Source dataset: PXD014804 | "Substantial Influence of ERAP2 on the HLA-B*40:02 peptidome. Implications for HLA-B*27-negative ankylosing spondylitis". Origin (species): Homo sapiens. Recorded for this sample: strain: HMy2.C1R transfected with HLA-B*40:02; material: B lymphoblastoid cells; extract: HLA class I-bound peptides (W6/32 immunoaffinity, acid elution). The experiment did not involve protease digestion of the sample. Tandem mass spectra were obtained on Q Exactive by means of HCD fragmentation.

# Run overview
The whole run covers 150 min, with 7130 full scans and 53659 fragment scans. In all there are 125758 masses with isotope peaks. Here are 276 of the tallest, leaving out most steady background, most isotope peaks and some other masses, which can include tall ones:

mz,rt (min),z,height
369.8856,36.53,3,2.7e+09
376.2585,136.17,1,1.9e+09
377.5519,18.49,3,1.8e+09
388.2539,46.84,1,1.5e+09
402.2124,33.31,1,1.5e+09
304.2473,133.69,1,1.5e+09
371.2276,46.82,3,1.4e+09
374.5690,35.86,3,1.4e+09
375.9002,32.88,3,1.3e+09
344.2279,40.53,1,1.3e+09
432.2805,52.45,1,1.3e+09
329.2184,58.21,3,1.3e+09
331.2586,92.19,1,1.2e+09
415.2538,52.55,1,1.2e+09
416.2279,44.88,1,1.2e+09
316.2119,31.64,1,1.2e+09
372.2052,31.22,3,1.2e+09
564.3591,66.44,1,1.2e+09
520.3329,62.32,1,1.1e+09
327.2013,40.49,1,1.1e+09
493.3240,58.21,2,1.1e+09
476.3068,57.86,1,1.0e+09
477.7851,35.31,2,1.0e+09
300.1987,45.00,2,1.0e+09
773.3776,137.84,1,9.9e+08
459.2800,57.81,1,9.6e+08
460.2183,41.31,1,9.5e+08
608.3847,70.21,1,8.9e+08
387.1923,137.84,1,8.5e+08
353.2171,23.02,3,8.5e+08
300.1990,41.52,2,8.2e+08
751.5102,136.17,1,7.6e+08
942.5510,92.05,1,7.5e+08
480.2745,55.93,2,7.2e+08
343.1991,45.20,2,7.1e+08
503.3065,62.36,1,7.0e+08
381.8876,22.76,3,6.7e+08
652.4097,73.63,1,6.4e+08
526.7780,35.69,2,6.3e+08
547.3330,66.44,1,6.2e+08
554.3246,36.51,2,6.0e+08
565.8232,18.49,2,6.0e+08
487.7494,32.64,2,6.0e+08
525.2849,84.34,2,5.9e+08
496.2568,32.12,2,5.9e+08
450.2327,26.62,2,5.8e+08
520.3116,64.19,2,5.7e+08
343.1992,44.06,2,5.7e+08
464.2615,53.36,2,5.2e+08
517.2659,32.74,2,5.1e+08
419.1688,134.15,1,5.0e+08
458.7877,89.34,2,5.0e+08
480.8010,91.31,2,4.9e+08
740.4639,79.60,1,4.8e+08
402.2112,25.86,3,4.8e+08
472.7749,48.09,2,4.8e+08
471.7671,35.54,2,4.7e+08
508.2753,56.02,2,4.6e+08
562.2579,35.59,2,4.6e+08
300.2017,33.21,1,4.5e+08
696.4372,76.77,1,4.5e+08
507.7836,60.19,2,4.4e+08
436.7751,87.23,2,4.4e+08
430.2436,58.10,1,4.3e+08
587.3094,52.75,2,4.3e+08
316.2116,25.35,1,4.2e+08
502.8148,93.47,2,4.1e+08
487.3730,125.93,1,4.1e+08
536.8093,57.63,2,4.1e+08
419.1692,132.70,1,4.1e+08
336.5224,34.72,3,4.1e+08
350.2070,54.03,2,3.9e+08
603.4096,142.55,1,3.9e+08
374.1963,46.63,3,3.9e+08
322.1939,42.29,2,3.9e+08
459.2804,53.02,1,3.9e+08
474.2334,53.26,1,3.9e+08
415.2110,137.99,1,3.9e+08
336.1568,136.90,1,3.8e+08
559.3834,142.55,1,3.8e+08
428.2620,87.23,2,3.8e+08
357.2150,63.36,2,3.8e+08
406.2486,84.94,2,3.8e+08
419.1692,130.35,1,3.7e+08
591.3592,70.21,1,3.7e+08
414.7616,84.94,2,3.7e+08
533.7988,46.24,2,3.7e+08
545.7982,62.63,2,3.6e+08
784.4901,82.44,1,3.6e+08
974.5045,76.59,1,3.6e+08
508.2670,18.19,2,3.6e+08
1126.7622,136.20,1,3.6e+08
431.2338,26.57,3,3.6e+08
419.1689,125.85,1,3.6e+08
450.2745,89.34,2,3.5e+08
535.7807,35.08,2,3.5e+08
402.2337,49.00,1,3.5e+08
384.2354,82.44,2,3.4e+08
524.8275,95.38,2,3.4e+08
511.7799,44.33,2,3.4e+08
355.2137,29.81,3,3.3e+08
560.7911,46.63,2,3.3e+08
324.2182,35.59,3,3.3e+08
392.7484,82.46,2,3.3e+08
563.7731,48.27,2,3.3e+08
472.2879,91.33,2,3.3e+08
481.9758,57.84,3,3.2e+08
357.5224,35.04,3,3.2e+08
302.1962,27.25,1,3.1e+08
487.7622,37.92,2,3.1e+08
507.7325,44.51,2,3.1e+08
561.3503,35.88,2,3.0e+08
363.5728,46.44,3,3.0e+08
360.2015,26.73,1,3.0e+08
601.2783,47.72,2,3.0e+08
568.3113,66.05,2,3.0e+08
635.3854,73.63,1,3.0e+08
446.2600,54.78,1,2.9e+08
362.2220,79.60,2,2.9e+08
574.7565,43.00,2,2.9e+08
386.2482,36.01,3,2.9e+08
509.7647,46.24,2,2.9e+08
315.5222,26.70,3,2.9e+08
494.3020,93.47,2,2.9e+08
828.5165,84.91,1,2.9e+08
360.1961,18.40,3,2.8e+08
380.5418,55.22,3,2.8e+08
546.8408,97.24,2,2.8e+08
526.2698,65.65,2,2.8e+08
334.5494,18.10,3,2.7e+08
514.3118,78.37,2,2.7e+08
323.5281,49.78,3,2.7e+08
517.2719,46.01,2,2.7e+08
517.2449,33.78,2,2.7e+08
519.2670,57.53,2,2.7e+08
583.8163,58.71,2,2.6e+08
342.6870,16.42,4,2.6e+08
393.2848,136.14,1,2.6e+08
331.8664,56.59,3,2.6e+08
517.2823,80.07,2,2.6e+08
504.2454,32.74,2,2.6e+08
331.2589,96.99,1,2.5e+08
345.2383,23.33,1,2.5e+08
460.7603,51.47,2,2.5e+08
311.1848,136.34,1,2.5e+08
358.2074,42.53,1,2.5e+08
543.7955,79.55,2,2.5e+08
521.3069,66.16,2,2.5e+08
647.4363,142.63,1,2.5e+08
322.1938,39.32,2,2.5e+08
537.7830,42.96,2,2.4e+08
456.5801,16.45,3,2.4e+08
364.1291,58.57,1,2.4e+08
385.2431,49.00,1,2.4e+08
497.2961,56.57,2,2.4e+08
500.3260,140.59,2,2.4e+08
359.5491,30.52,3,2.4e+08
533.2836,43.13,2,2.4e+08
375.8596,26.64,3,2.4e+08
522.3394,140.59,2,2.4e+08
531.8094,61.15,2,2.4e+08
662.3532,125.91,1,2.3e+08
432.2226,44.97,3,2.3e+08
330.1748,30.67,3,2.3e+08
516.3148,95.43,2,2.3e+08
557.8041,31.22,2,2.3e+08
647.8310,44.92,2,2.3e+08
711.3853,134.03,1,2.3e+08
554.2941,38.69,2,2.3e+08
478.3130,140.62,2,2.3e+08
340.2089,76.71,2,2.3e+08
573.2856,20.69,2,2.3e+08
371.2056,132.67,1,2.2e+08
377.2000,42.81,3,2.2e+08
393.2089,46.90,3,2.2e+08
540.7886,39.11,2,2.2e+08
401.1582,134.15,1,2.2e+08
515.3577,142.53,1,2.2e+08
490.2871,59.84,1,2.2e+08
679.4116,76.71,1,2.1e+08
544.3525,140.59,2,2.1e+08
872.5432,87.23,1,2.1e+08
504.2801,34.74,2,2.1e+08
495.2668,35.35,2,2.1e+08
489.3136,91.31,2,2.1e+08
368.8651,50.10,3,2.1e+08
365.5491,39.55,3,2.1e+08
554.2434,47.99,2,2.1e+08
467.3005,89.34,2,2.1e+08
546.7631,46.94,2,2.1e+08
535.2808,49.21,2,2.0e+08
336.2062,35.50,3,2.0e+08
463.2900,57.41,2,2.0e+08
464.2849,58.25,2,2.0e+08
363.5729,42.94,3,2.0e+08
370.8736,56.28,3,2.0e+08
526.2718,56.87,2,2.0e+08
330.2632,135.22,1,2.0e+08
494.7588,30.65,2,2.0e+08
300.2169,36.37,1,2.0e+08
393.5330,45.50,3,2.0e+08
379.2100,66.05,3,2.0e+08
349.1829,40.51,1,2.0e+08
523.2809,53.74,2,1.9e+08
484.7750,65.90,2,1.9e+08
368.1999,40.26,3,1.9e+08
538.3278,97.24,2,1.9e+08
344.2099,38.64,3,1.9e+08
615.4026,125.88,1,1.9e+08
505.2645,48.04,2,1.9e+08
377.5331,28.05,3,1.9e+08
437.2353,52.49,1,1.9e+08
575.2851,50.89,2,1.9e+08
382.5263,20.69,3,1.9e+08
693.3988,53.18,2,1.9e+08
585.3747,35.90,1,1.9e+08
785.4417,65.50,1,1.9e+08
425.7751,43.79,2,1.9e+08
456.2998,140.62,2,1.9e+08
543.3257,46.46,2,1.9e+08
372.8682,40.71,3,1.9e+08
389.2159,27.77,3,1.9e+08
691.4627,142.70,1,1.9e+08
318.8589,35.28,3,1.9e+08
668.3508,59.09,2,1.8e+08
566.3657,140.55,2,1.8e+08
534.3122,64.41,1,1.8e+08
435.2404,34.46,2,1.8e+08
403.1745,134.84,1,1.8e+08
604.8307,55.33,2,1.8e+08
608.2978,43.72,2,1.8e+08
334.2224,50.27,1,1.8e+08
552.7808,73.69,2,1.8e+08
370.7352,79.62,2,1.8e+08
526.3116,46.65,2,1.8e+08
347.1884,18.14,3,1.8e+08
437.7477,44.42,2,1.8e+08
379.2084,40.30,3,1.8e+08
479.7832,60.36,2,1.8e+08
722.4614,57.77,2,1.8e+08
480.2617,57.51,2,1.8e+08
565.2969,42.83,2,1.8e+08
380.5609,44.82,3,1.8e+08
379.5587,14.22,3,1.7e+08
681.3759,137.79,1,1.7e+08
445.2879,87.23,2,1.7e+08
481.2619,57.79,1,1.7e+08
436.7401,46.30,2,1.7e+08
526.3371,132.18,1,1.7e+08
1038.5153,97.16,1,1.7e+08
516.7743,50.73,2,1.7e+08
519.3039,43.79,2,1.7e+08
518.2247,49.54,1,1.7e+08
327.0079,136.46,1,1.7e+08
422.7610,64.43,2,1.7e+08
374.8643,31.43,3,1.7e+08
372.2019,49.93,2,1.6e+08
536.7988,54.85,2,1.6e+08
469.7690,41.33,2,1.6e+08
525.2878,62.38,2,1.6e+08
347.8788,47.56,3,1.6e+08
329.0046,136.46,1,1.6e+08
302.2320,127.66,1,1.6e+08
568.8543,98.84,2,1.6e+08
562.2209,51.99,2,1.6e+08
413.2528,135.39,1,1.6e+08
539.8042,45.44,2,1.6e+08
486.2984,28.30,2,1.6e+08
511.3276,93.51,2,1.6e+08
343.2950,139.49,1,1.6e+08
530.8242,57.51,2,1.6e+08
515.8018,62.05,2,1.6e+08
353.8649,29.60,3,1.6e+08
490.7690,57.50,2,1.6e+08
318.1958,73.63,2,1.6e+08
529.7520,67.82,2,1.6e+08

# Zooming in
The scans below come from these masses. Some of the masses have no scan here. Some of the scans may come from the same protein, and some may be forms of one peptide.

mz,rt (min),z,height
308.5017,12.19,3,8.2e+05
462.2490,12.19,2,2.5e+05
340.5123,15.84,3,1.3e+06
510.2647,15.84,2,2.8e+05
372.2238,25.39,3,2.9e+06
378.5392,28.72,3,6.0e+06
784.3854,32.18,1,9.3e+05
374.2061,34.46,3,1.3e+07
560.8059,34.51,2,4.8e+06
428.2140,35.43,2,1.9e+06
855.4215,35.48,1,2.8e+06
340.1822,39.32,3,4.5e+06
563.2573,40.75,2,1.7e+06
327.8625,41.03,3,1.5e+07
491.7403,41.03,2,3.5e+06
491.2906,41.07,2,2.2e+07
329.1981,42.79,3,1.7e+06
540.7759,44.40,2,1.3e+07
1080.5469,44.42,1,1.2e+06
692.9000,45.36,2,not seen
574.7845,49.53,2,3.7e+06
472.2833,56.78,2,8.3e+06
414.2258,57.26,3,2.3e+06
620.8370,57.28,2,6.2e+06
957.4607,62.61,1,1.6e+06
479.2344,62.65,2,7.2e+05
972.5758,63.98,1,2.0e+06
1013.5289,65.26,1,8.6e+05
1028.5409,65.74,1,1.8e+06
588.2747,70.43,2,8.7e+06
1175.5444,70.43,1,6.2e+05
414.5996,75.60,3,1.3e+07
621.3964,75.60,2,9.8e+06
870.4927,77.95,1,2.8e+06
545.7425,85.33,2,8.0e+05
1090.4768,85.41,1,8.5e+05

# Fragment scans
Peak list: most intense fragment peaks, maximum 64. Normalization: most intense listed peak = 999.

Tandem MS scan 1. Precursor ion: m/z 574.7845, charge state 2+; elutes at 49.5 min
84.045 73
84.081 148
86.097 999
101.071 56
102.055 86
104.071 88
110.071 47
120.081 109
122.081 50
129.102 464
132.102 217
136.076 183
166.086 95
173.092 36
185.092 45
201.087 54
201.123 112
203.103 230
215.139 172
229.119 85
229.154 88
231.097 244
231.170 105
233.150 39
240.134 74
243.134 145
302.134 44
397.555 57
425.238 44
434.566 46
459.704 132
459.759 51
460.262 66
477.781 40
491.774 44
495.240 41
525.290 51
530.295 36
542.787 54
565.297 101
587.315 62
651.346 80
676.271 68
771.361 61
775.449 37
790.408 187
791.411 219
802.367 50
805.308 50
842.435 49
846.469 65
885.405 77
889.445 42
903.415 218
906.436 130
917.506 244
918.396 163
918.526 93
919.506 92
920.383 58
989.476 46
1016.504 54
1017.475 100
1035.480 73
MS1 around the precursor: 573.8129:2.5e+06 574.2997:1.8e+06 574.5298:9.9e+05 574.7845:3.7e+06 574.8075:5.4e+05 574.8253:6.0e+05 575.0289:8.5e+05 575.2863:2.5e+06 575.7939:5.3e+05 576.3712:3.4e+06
Proposed sequence: IEDDRAAM[Oxidation]VI
Estimated probability: 95%
Peak identities: 84.045 imm(E-H2O); 86.097 imm(L/I); 102.055 imm(E); 132.102 y1; 215.139 a2; 231.170 y2; 243.134 b2; 459.704 b8++; 542.787 prec-CH4SO++; 771.361 b7; 791.411 y7; 842.435 y8-CH4SO; 906.436 y8; 918.396 b8; 989.476 a9; 1017.475 b9; 1035.480 y9

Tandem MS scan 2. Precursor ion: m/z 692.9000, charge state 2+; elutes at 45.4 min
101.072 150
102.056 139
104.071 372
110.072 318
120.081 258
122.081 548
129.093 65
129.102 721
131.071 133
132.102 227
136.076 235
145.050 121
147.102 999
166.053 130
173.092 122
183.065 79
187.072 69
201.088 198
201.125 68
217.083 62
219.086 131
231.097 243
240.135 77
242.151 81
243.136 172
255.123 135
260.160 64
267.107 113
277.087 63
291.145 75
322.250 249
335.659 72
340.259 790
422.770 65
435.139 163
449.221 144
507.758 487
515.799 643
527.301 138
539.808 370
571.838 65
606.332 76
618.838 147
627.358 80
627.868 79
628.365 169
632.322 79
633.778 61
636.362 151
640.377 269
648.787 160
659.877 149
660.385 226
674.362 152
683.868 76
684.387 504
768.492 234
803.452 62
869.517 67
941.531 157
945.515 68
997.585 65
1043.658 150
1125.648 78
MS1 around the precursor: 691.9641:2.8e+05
Proposed sequence: RELQLKTQQQL
Estimated probability: 90%
Peak identities: 101.072 imm(Q); 102.056 imm(E); 132.102 y1; 242.151 y2-H2O; 243.136 y2-NH3; 260.160 y2; 527.301 b4; 606.332 y10-NH3++; 618.838 b10-NH3++; 627.358 b10++; 640.377 b5; 684.387 prec-NH3++; 869.517 b7; 997.585 b8; 1125.648 b9

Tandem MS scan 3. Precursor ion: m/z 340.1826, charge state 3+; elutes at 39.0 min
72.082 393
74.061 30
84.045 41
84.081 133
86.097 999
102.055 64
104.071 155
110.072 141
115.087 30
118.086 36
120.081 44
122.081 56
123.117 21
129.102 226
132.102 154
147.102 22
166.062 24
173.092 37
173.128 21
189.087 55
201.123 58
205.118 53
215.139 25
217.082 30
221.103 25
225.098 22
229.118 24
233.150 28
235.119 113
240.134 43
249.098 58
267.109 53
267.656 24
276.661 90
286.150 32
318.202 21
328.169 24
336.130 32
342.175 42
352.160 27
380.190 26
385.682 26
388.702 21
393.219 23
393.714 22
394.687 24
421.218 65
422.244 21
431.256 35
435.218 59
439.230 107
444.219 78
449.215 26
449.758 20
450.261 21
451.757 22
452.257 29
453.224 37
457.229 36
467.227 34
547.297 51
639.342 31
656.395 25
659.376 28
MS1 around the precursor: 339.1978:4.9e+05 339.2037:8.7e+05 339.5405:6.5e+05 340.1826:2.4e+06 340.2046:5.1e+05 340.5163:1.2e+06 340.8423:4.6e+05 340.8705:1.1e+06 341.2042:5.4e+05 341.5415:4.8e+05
Proposed sequence: LEHSLPHSV
Estimated probability: 99%
Peak identities: 72.082 imm(V); 84.045 imm(E-H2O); 86.097 imm(L/I); 102.055 imm(E); 110.072 imm(H); 118.086 y1; 173.128 internal-SL-CO; 201.123 internal-SL; 205.118 y2; 215.139 a2; 225.098 internal-HS; 235.119 internal-PH; 249.098 internal-EH-H2O; 267.109 internal-EH; 267.656 y5-H2O++; 276.661 y5++; 342.175 y3; 380.190 b3; 388.702 y7++; 421.218 y4-H2O; 439.230 y4; 444.219 y8-H2O++; 449.215 b4-H2O; 453.224 y8++; 467.227 b4; 639.342 y6

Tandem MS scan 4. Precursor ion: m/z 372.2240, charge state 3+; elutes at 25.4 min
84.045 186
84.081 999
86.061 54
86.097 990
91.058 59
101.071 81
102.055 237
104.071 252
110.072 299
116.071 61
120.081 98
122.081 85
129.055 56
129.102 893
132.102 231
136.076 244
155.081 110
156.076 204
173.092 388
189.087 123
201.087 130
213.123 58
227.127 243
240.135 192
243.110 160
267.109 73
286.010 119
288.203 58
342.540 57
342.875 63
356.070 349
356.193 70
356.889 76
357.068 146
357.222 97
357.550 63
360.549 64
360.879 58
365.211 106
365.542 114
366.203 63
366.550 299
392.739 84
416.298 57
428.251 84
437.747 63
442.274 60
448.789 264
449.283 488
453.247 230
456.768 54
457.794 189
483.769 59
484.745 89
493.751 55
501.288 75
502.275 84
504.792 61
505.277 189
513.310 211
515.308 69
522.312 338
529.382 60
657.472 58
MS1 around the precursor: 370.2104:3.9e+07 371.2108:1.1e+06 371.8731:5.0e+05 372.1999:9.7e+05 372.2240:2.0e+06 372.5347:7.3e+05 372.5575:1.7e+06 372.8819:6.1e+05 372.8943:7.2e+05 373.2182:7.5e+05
Proposed sequence: AEQEKLKRL
Estimated probability: 99%
Peak identities: 84.045 imm(E-H2O); 84.081 imm(K-NH3); 86.097 imm(L/I); 101.071 imm(Q); 102.055 imm(E); 132.102 y1; 173.092 a2; 201.087 b2; 288.203 y2; 366.550 prec-NH3+++; 416.298 y3; 448.789 y7-H2O++; 449.283 y7-NH3++; 457.794 y7++; 483.769 b8-NH3++; 513.310 y8-H2O++; 522.312 y8++; 529.382 y4; 657.472 y5

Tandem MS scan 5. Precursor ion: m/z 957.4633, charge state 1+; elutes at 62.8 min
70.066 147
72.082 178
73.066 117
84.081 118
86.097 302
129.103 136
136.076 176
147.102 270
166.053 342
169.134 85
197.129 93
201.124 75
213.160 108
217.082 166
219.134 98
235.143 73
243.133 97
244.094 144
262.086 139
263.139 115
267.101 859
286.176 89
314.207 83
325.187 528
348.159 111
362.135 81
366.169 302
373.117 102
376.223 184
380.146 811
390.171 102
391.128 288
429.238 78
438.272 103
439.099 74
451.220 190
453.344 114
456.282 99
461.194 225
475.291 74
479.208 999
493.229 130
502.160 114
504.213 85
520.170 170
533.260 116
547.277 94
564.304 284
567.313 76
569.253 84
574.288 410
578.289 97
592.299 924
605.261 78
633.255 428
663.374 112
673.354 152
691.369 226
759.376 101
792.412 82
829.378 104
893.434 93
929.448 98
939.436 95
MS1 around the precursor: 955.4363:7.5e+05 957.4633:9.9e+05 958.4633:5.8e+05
Proposed sequence: SEYVLVTM[Oxidation]
Estimated probability: 99%
Peak identities: 72.082 imm(V); 86.097 imm(L/I); 136.076 imm(Y); 166.053 y1; 201.124 internal-VT; 213.160 internal-VL; 217.082 b2; 235.143 internal-YV-CO; 263.139 internal-YV; 267.101 y2; 314.207 internal-LVT; 348.159 y3-H2O; 366.169 y3; 376.223 internal-YVL; 380.146 b3; 451.220 a4; 475.291 internal-YVLV; 479.208 b4; 564.304 a5; 574.288 b5-H2O; 592.299 b5; 663.374 a6; 673.354 b6-H2O; 691.369 b6; 792.412 b7

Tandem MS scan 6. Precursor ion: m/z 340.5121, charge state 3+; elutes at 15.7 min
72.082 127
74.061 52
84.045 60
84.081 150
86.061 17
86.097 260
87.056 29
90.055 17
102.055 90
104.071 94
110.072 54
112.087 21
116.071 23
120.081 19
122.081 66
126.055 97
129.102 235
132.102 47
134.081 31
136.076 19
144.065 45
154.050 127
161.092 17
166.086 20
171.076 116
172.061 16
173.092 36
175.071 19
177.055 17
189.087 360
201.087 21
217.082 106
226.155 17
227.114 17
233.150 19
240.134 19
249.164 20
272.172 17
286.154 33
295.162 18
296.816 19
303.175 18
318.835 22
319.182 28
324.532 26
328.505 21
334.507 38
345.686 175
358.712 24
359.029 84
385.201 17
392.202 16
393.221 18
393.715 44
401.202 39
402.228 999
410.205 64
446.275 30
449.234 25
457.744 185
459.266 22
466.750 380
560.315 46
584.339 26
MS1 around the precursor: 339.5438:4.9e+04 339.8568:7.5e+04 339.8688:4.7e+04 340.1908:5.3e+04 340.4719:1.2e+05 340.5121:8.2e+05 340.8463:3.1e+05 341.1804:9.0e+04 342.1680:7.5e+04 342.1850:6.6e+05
Proposed sequence: SEIM[Oxidation]PRALS
Estimated probability: 95%
Peak identities: 84.045 imm(E-H2O); 86.097 imm(L/I); 102.055 imm(E); 112.087 imm(R-NH3); 189.087 a2; 217.082 b2; 319.182 prec-CH4SO+++; 334.507 prec-H2O+++; 345.686 y6++; 393.221 y7-H2O++; 393.715 y7-NH3++; 401.202 b7++; 402.228 y7++; 446.275 y4; 449.234 b8-NH3++; 457.744 b8++; 466.750 y8++

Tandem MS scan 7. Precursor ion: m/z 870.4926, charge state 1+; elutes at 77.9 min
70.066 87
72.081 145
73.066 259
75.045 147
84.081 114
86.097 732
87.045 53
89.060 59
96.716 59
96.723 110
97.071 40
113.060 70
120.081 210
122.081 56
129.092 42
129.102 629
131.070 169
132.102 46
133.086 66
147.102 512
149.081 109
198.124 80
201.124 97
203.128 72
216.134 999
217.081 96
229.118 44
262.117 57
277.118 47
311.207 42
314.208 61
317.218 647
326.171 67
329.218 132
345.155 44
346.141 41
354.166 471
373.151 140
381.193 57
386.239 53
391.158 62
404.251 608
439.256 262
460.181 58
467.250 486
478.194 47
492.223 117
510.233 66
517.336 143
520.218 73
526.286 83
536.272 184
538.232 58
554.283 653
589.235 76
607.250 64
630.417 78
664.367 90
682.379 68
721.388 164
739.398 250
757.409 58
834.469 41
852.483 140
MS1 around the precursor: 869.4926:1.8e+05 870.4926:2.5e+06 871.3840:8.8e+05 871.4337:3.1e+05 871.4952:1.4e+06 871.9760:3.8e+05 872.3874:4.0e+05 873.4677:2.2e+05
Proposed sequence: [Gln->pyro-Glu]-QELLSKGL
Estimated probability: 90%
Alternatives: [Gln->pyro-Glu]-QEIISKGL (confidence 10%)
Mass alone cannot separate the I and L versions.
Peak identities under the best match: 84.081 imm(K-NH3); 86.097 imm(L/I); 132.102 y1; 198.124 internal-SK-H2O; 201.124 internal-LS; 216.134 internal-SK; 311.207 internal-LSK-H2O; 314.208 internal-LLS; 317.218 y3; 326.171 a3; 329.218 internal-LSK; 354.166 b3; 386.239 y4-H2O; 404.251 y4; 439.256 a4; 467.250 b4; 517.336 y5; 526.286 a5; 536.272 b5-H2O; 554.283 b5; 630.417 y6; 664.367 b6-H2O; 682.379 b6; 721.388 b7-H2O; 739.398 b7; 852.483 prec-H2O

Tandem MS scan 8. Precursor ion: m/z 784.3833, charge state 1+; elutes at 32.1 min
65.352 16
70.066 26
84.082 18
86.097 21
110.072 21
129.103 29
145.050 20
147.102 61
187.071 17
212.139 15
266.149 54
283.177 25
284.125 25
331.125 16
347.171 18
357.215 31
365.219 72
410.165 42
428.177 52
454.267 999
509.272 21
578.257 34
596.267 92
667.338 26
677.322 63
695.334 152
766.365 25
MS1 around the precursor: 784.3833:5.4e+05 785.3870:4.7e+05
Proposed sequence: GEGSPPAVA
Estimated probability: 99%
Peak identities: 70.066 imm(P); 187.071 b2; 266.149 internal-PPA; 331.125 b4; 357.215 y4; 365.219 internal-PPAV; 410.165 b5-H2O; 428.177 b5; 454.267 y5; 578.257 b7-H2O; 596.267 b7; 667.338 a8; 677.322 b8-H2O; 695.334 b8; 766.365 prec-H2O

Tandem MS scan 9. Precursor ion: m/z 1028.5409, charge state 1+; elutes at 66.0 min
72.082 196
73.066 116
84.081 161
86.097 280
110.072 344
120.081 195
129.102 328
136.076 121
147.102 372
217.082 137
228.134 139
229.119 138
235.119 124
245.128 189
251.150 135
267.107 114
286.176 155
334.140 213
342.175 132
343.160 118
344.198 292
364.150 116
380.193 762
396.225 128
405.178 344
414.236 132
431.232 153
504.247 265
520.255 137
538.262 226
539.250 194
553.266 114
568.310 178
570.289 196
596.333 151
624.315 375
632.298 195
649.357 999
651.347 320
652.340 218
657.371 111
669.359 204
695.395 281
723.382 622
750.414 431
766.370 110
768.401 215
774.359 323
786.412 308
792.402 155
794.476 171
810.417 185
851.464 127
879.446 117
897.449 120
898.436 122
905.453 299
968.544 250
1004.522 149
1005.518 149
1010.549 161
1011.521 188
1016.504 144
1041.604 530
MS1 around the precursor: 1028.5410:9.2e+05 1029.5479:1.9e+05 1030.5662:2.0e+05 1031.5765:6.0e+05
Proposed sequence: LEHPFVSSI
Estimated probability: 99%
Peak identities: 72.082 imm(V); 86.097 imm(L/I); 110.072 imm(H); 120.081 imm(F); 344.198 internal-PFV; 380.193 b3; 431.232 internal-PFVS; 624.315 b5; 649.357 y6; 723.382 b6; 768.401 y7-H2O; 786.412 y7; 792.402 b7-H2O; 810.417 b7; 897.449 b8; 1011.521 prec-NH3

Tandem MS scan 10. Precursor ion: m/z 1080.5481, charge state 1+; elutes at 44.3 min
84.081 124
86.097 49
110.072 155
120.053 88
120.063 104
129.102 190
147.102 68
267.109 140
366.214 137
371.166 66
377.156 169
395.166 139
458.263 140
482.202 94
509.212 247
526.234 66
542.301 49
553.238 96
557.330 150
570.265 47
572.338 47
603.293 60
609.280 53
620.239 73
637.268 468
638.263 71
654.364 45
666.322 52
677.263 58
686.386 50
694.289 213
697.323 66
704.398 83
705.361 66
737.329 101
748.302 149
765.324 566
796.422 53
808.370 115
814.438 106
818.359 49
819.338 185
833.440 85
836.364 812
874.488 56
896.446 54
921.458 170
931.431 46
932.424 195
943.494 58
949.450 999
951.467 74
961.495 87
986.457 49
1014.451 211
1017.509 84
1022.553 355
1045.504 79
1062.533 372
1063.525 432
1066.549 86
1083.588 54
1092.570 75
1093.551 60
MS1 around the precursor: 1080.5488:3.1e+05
Proposed sequence: HEQNQGAALL
Estimated probability: 99%
Peak identities: 86.097 imm(L/I); 110.072 imm(H); 267.109 b2; 371.166 internal-QNQ; 395.166 b3; 509.212 b4; 572.338 y6; 620.239 b5-NH3; 637.268 b5; 677.263 b6-NH3; 686.386 y7; 694.289 b6; 737.329 a7; 748.302 b7-NH3; 765.324 b7; 808.370 a8; 814.438 y8; 818.359 b8-H2O; 819.338 b8-NH3; 836.364 b8; 921.458 a9; 931.431 b9-H2O; 932.424 b9-NH3; 943.494 y9; 949.450 b9; 1062.533 prec-H2O; 1063.525 prec-NH3

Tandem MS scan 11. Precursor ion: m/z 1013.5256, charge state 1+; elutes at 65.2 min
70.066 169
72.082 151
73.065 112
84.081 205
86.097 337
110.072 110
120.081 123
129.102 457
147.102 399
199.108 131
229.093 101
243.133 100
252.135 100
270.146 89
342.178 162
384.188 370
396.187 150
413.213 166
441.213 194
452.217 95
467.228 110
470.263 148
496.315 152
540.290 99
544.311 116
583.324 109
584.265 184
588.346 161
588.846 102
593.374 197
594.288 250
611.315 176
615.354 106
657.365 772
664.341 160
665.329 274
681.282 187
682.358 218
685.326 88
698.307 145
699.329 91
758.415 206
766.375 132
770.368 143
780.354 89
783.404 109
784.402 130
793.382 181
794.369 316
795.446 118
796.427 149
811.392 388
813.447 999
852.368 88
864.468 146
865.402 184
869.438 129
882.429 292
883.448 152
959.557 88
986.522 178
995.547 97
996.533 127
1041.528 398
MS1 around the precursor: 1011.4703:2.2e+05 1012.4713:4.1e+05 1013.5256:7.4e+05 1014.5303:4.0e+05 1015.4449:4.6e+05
Proposed sequence: AEPTANGGLAL
Estimated probability: 99%
Peak identities: 70.066 imm(P); 86.097 imm(L/I); 229.093 internal-NGG; 270.146 a3; 342.178 internal-NGGL; 384.188 internal-PTAN; 452.217 b5-H2O; 544.311 y6; 584.265 b6; 615.354 y7; 681.282 b8-NH3; 698.307 b8; 793.382 b9-H2O; 794.369 b9-NH3; 795.446 y9-H2O; 796.427 y9-NH3; 811.392 b9; 813.447 y9; 865.402 b10-NH3; 882.429 b10

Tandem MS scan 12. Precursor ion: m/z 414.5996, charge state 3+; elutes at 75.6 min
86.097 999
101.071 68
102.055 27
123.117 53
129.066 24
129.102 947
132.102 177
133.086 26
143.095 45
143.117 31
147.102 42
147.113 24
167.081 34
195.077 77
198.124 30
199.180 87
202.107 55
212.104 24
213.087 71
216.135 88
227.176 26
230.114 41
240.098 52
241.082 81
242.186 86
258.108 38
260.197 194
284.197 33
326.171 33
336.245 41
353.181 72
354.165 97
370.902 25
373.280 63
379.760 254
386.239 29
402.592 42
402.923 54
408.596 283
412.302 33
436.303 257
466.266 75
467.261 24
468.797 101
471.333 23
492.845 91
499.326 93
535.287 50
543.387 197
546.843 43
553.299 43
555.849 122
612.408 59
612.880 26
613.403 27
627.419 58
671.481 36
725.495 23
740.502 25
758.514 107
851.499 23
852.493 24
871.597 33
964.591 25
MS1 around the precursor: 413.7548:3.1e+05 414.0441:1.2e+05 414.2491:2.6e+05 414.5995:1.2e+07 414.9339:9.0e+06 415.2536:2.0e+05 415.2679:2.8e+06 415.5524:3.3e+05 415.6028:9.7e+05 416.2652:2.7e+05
Proposed sequence: QELLSKGLIKL
Estimated probability: 99%
Peak identities: 86.097 imm(L/I); 101.071 a1; 102.055 imm(E); 132.102 y1; 198.124 internal-SK-H2O; 199.180 internal-LL-CO; 216.135 internal-SK; 227.176 internal-LL; 230.114 a2; 240.098 b2-H2O; 241.082 b2-NH3; 242.186 y2-H2O; 258.108 b2; 260.197 y2; 284.197 internal-GLI; 336.245 y6++; 353.181 b3-H2O; 354.165 b3-NH3; 373.280 y3; 379.760 y7++; 386.239 internal-LSKG; 408.596 prec-H2O+++; 436.303 y8++; 466.266 b4-H2O; 492.845 y9++; 543.387 y5; 546.843 b10-H2O++; 553.299 b5-H2O; 555.849 b10++; 671.481 y6; 740.502 y7-H2O; 758.514 y7; 851.499 b8-H2O; 871.597 y8; 964.591 b9-H2O

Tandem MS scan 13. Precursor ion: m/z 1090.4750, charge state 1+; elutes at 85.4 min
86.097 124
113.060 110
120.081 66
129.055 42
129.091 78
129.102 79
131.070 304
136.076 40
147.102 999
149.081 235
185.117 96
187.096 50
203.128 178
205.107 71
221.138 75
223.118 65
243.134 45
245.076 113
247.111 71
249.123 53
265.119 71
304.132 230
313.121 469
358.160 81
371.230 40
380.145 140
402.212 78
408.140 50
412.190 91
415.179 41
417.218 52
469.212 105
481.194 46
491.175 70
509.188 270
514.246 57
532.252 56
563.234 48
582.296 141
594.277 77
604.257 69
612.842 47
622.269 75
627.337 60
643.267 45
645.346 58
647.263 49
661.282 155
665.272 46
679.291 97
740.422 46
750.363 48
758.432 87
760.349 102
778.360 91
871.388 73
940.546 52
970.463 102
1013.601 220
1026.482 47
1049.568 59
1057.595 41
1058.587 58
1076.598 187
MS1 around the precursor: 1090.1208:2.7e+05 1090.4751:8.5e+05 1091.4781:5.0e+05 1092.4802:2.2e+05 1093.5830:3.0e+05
Proposed sequence: TYDEIGVM[Oxidation]F
Estimated probability: 99%
Peak identities: 86.097 imm(L/I); 120.081 imm(F); 136.076 imm(Y); 249.123 y2-CH4SO; 265.119 b2; 304.132 internal-GVM[Oxidation]; 313.121 y2; 358.160 internal-DEI; 380.145 b3; 408.140 internal-YDE; 412.190 y3; 415.179 internal-DEIG; 417.218 internal-IGVM[Oxidation]; 469.212 y4; 481.194 a4; 491.175 b4-H2O; 509.188 b4; 582.296 y5; 594.277 a5; 604.257 b5-H2O; 622.269 b5; 661.282 b6-H2O; 679.291 b6; 750.363 a7; 760.349 b7-H2O; 778.360 b7; 1026.482 prec-CH4SO

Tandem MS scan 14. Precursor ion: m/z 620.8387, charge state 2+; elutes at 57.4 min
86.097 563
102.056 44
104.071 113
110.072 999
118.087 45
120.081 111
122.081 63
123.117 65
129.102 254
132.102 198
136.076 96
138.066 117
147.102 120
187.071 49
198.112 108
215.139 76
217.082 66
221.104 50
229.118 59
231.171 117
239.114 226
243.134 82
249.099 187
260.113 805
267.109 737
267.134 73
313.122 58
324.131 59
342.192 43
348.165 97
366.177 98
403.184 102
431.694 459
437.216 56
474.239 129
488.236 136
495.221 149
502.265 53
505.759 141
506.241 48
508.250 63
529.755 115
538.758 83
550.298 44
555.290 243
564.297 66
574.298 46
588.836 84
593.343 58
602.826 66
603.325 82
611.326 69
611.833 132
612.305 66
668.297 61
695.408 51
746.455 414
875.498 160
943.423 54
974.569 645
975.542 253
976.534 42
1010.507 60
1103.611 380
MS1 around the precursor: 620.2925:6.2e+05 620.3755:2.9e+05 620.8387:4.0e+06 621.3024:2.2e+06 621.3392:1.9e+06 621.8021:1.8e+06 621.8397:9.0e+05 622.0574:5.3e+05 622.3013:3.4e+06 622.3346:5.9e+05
Proposed sequence: HEVEPRYVVL
Estimated probability: 95%
Peak identities: 86.097 imm(L/I); 102.056 imm(E); 110.072 imm(H); 132.102 y1; 136.076 imm(Y); 229.118 internal-EV; 231.171 y2; 239.114 a2; 249.099 b2-H2O; 267.109 b2; 348.165 b3-H2O; 366.177 b3; 495.221 b4; 505.759 b8++; 555.290 b9++; 611.833 prec-H2O++; 746.455 y6; 875.498 y7; 974.569 y8; 1010.507 b8; 1103.611 y9

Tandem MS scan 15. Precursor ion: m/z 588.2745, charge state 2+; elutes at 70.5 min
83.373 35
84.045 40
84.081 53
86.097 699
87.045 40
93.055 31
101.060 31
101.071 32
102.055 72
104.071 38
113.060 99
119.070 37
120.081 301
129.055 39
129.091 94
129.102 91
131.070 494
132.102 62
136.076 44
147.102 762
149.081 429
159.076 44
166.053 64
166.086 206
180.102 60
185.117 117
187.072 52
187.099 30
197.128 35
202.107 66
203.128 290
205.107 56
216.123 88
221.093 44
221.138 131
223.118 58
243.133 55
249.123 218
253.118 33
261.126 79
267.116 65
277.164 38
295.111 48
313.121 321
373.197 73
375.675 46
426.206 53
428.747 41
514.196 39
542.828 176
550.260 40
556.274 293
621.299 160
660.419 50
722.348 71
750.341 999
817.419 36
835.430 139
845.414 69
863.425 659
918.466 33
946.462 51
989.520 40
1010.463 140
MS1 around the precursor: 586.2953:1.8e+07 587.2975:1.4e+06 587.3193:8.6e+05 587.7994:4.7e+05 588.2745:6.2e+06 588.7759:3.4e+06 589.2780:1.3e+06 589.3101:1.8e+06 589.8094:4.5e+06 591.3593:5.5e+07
Proposed sequence: REYTAEIM[Oxidation]F
Estimated probability: 99%
Peak identities: 84.045 imm(E-H2O); 86.097 imm(L/I); 102.055 imm(E); 120.081 imm(F); 136.076 imm(Y); 166.086 y1; 243.133 internal-EI; 249.123 y2-CH4SO; 261.126 internal-IM[Oxidation]; 295.111 y2-H2O; 313.121 y2; 375.675 b6++; 426.206 y3; 550.260 b4; 556.274 prec-CH4SO++; 621.299 b5; 722.348 a6; 750.341 b6; 835.430 a7; 845.414 b7-H2O; 863.425 b7; 946.462 b8-CH4SO; 1010.463 b8

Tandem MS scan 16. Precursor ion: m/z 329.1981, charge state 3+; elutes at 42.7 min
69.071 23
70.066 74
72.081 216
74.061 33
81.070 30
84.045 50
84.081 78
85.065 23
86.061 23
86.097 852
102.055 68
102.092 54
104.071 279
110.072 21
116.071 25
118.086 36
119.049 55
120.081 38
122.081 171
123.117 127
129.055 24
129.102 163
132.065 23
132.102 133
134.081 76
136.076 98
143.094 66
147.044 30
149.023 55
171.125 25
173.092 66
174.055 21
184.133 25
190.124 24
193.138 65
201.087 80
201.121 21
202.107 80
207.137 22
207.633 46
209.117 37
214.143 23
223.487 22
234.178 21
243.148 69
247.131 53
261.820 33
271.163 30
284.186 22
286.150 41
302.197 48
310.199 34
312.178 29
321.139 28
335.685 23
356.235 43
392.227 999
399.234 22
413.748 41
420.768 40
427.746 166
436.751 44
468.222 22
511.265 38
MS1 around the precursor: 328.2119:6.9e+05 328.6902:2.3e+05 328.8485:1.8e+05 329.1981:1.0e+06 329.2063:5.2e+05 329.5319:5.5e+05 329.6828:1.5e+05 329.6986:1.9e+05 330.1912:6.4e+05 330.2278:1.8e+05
Proposed sequence: unidentified

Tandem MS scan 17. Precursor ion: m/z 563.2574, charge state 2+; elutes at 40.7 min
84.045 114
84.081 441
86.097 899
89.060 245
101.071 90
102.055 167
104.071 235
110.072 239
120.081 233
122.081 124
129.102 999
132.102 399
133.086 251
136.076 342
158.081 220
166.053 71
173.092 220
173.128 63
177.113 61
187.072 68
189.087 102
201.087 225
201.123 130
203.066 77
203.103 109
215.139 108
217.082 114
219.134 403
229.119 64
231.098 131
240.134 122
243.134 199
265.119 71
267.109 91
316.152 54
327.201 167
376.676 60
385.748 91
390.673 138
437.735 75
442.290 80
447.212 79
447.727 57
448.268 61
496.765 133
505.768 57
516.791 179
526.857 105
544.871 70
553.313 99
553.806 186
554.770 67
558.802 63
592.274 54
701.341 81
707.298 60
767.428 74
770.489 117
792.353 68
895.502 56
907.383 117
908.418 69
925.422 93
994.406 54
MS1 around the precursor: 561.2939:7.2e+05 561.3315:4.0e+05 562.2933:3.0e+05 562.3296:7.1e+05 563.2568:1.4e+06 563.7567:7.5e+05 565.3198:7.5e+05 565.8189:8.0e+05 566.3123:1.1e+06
Proposed sequence: AEKQDGYDSL
Estimated probability: 90%
Peak identities: 84.045 imm(E-H2O); 84.081 imm(K-NH3); 86.097 imm(L/I); 101.071 imm(Q); 102.055 imm(E); 132.102 y1; 136.076 imm(Y); 173.092 a2; 201.087 b2; 201.123 y2-H2O; 219.134 y2; 316.152 y3-H2O; 792.353 b7; 907.383 b8; 925.422 y8; 994.406 b9

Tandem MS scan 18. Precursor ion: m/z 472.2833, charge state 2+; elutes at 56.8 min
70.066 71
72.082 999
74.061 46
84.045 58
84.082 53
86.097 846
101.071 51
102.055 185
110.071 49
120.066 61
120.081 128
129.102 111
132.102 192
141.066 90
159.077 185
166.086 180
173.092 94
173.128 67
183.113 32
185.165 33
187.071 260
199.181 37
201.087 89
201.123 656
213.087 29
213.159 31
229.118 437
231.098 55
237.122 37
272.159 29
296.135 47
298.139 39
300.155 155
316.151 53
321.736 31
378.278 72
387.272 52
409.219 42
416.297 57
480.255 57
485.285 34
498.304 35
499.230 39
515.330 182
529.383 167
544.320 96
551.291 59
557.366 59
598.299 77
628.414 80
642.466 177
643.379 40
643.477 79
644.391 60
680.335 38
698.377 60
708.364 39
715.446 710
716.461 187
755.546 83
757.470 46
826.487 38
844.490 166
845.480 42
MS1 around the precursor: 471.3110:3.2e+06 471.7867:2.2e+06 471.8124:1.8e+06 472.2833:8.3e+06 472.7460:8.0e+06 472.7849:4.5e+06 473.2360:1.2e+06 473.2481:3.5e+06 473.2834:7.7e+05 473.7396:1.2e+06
Proposed sequence: VESIQRVL
Estimated probability: 99%
Peak identities: 72.082 imm(V); 84.045 imm(E-H2O); 86.097 imm(L/I); 101.071 imm(Q); 102.055 imm(E); 132.102 y1; 201.123 a2; 213.159 y2-H2O; 229.118 b2; 298.139 b3-H2O; 316.151 b3; 387.272 y3; 485.285 internal-SIQR; 498.304 y4-NH3; 515.330 y4; 628.414 y5; 715.446 y6; 844.490 y7

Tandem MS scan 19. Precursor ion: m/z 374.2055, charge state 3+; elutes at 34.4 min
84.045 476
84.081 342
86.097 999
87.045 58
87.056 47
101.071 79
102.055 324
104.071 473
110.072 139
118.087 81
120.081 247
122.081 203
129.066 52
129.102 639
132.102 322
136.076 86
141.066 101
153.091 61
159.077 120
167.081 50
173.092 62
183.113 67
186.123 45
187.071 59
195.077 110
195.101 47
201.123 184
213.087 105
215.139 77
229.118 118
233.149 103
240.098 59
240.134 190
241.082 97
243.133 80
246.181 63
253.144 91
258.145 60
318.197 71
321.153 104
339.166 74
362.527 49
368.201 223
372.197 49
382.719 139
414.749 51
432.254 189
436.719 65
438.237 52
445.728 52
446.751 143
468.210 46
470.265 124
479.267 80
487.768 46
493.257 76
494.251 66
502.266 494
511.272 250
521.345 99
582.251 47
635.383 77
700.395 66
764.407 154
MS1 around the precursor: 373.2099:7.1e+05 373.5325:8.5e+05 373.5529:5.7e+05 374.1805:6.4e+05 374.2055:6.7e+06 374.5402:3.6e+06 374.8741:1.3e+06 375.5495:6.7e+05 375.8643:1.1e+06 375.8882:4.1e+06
Proposed sequence: QEVENFKKV
Estimated probability: 99%
Peak identities: 84.045 imm(E-H2O); 84.081 imm(K-NH3); 87.056 imm(N); 101.071 a1; 102.055 imm(E); 118.087 y1; 120.081 imm(F); 240.098 b2-H2O; 241.082 b2-NH3; 246.181 y2; 318.197 y5++; 339.166 b3-H2O; 368.201 prec-H2O+++; 382.719 y6++; 432.254 y7++; 468.210 b4-H2O; 487.768 y8-H2O++; 493.257 b8-H2O++; 502.266 b8++; 521.345 y4; 582.251 b5-H2O; 635.383 y5

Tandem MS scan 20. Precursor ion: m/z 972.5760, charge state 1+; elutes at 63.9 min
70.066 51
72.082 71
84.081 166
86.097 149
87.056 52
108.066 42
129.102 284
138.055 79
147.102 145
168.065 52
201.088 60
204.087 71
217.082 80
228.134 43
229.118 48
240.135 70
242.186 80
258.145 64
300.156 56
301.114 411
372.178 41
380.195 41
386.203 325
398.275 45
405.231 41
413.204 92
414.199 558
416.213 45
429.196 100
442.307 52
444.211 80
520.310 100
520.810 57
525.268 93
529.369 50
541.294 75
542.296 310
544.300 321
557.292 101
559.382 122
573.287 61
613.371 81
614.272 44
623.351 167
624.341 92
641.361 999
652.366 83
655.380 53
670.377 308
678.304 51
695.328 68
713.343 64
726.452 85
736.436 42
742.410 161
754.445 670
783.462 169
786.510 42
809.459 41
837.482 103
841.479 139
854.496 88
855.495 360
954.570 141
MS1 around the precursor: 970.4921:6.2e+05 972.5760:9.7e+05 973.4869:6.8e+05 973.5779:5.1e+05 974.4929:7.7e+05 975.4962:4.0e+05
Proposed sequence: GENLKVLTV
Estimated probability: 99%
Peak identities: 72.082 imm(V); 84.081 imm(K-NH3); 86.097 imm(L/I); 87.056 imm(N); 228.134 internal-NL; 242.186 internal-LK; 301.114 b3; 386.203 a4; 414.199 b4; 525.268 b5-NH3; 542.296 b5; 559.382 y5; 613.371 a6; 623.351 b6-H2O; 624.341 b6-NH3; 641.361 b6; 726.452 a7; 736.436 b7-H2O; 754.445 b7; 786.510 y7; 837.482 b8-H2O; 855.495 b8; 954.570 prec-H2O

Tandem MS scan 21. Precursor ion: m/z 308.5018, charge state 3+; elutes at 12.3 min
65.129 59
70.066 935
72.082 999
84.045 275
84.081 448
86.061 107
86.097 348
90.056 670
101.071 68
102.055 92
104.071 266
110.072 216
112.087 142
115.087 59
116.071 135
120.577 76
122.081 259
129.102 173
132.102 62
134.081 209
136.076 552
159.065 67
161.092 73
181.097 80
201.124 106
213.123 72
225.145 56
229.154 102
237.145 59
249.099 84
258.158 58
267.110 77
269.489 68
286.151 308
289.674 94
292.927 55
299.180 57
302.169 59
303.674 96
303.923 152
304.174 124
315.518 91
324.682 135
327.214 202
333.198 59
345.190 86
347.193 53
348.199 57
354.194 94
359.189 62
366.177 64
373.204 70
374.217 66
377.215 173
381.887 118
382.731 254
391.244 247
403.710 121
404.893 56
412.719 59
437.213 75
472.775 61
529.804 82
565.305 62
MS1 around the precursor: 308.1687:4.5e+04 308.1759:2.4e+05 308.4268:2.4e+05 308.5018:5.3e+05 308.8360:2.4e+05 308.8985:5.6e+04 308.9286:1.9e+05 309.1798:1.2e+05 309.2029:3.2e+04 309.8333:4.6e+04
Proposed sequence: VEHAKPTAA
Estimated probability: 99%
Peak identities: 70.066 imm(P); 72.082 imm(V); 84.045 imm(E-H2O); 84.081 imm(K-NH3); 90.056 y1; 102.055 imm(E); 110.072 imm(H); 161.092 y2; 201.124 a2; 348.199 y7++; 359.189 y4; 366.177 b3; 373.204 b7-H2O++; 403.710 y8-H2O++; 412.719 y8++; 437.213 b4; 565.305 b5

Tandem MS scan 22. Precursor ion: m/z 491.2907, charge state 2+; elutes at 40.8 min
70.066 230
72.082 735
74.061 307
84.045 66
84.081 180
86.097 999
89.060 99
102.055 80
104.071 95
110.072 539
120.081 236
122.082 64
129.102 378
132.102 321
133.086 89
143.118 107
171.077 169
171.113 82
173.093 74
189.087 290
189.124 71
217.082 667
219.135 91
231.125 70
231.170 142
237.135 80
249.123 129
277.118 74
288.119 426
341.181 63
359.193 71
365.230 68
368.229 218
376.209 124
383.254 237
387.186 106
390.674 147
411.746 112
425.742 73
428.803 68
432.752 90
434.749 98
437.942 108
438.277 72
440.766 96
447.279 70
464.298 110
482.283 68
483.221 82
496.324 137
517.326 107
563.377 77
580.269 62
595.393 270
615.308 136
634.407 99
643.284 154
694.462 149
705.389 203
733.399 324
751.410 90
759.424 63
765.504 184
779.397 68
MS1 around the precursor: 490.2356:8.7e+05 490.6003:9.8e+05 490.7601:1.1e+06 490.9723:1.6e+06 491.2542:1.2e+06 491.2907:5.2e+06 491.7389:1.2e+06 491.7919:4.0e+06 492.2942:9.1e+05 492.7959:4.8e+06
Proposed sequence: TDAVVKHVL
Estimated probability: 99%
Peak identities: 72.082 imm(V); 74.061 a1; 84.081 imm(K-NH3); 86.097 imm(L/I); 110.072 imm(H); 132.102 y1; 143.118 internal-AV-CO; 171.113 internal-AV; 189.087 a2; 217.082 b2; 231.170 y2; 237.135 internal-HV; 288.119 b3; 359.193 a4; 365.230 internal-VKH; 368.229 y3; 376.209 b7++; 383.254 y7++; 387.186 b4; 425.742 b8++; 440.766 y8++; 464.298 internal-VVKH; 482.283 prec-H2O++; 496.324 y4; 595.393 y5; 694.462 y6; 733.399 b7-H2O; 751.410 b7; 765.504 y7

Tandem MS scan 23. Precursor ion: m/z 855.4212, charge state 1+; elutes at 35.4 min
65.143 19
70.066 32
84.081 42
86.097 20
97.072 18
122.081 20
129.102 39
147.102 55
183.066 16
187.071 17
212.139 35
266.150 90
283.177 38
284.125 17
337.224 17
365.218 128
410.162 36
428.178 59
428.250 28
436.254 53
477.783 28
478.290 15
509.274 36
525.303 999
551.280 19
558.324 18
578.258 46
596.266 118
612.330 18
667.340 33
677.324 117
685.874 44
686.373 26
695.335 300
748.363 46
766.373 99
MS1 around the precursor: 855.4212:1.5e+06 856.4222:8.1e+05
Relative to scan 8, this peptide measures about 71.04 Da heavier. Recurring here: scan 8's b2, b5, b7 and b8. Shifted by that mass: scan 8's y4 to 428.250 (y5 here), y5 to 525.303 (y6 here).
Proposed sequence: GEGSPPAVAA
Estimated probability: 99%
Peak identities: 70.066 imm(P); 187.071 b2; 266.150 internal-PPA; 365.218 internal-PPAV; 410.162 b5-H2O; 428.178 b5; 428.250 y5; 436.254 internal-PPAVA; 525.303 y6; 578.258 b7-H2O; 596.266 b7; 612.330 y7; 667.340 a8; 677.324 b8-H2O; 695.335 b8; 748.363 b9-H2O; 766.373 b9

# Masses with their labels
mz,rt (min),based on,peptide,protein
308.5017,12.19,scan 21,VEHAKPTAA,C15orf39
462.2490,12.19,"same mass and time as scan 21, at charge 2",VEHAKPTAA,C15orf39
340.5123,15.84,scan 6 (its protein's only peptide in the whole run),SEIM[Oxidation]PRALS,GRIK5 (rests on one peptide)
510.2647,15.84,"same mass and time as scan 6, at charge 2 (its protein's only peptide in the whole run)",SEIM[Oxidation]PRALS,GRIK5 (rests on one peptide)
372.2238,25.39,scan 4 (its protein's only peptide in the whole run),AEQEKLKRL,TP53BP2 (rests on one peptide)
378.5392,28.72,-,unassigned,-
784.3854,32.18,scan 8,GEGSPPAVA,ANKRD17
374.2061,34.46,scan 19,QEVENFKKV,LARP1
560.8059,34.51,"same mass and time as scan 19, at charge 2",QEVENFKKV,LARP1
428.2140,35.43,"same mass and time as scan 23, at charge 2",GEGSPPAVAA,ANKRD17
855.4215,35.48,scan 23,GEGSPPAVAA,ANKRD17
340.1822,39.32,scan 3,LEHSLPHSV,C15orf39
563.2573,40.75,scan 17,AEKQDGYDSL,CRLF3
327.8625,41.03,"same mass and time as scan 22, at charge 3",TDAVVKHVL,COPA
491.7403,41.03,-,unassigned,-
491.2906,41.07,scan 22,TDAVVKHVL,COPA
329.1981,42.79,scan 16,unassigned,-
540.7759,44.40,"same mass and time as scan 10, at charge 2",HEQNQGAALL,HLA-DMA
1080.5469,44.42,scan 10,HEQNQGAALL,HLA-DMA
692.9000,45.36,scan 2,RELQLKTQQQL,ANKRD17
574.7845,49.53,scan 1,IEDDRAAM[Oxidation]VI,SMCHD1
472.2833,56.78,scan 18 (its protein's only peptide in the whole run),VESIQRVL,PFDN4 (rests on one peptide)
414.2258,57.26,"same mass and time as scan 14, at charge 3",HEVEPRYVVL,ERCC4
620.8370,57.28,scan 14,HEVEPRYVVL,ERCC4
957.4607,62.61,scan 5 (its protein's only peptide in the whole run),SEYVLVTM[Oxidation],FNIP1 (rests on one peptide)
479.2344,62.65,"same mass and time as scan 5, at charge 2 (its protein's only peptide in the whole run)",SEYVLVTM[Oxidation],FNIP1 (rests on one peptide)
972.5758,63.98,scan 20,GENLKVLTV,SRBD1
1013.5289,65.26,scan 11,AEPTANGGLAL,SLC1A5
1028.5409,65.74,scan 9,LEHPFVSSI,STK10
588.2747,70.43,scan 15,REYTAEIM[Oxidation]F,ACTR3
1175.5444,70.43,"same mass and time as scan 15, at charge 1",REYTAEIM[Oxidation]F,ACTR3
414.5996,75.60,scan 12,QELLSKGLIKL,RPS25
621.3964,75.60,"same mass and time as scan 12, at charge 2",QELLSKGLIKL,RPS25
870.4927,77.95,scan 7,[Gln->pyro-Glu]-QELLSKGL,RPS25 (or a close relative)
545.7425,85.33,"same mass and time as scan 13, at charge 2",TYDEIGVM[Oxidation]F,ADCY3
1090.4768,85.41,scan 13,TYDEIGVM[Oxidation]F,ADCY3

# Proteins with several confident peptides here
- Scans 2, 8 and 23: 3 peptides of Ankyrin repeat domain-containing protein 17 (ANKRD17, O75179). These scans cover residues 16-25 and 874-884 of its 2603 residues.
- Scans 3 and 21: 2 peptides of Uncharacterized protein C15orf39 (C15orf39, Q6ZRI6). These scans cover residues 27-35 and 594-602 of its 1047 residues.
- Scans 7 and 12: 2 peptides of Small ribosomal subunit protein eS25 (RPS25, P62851). These scans cover residues 89-99 of its 125 residues. 1 of the peptides could also come from a close relative.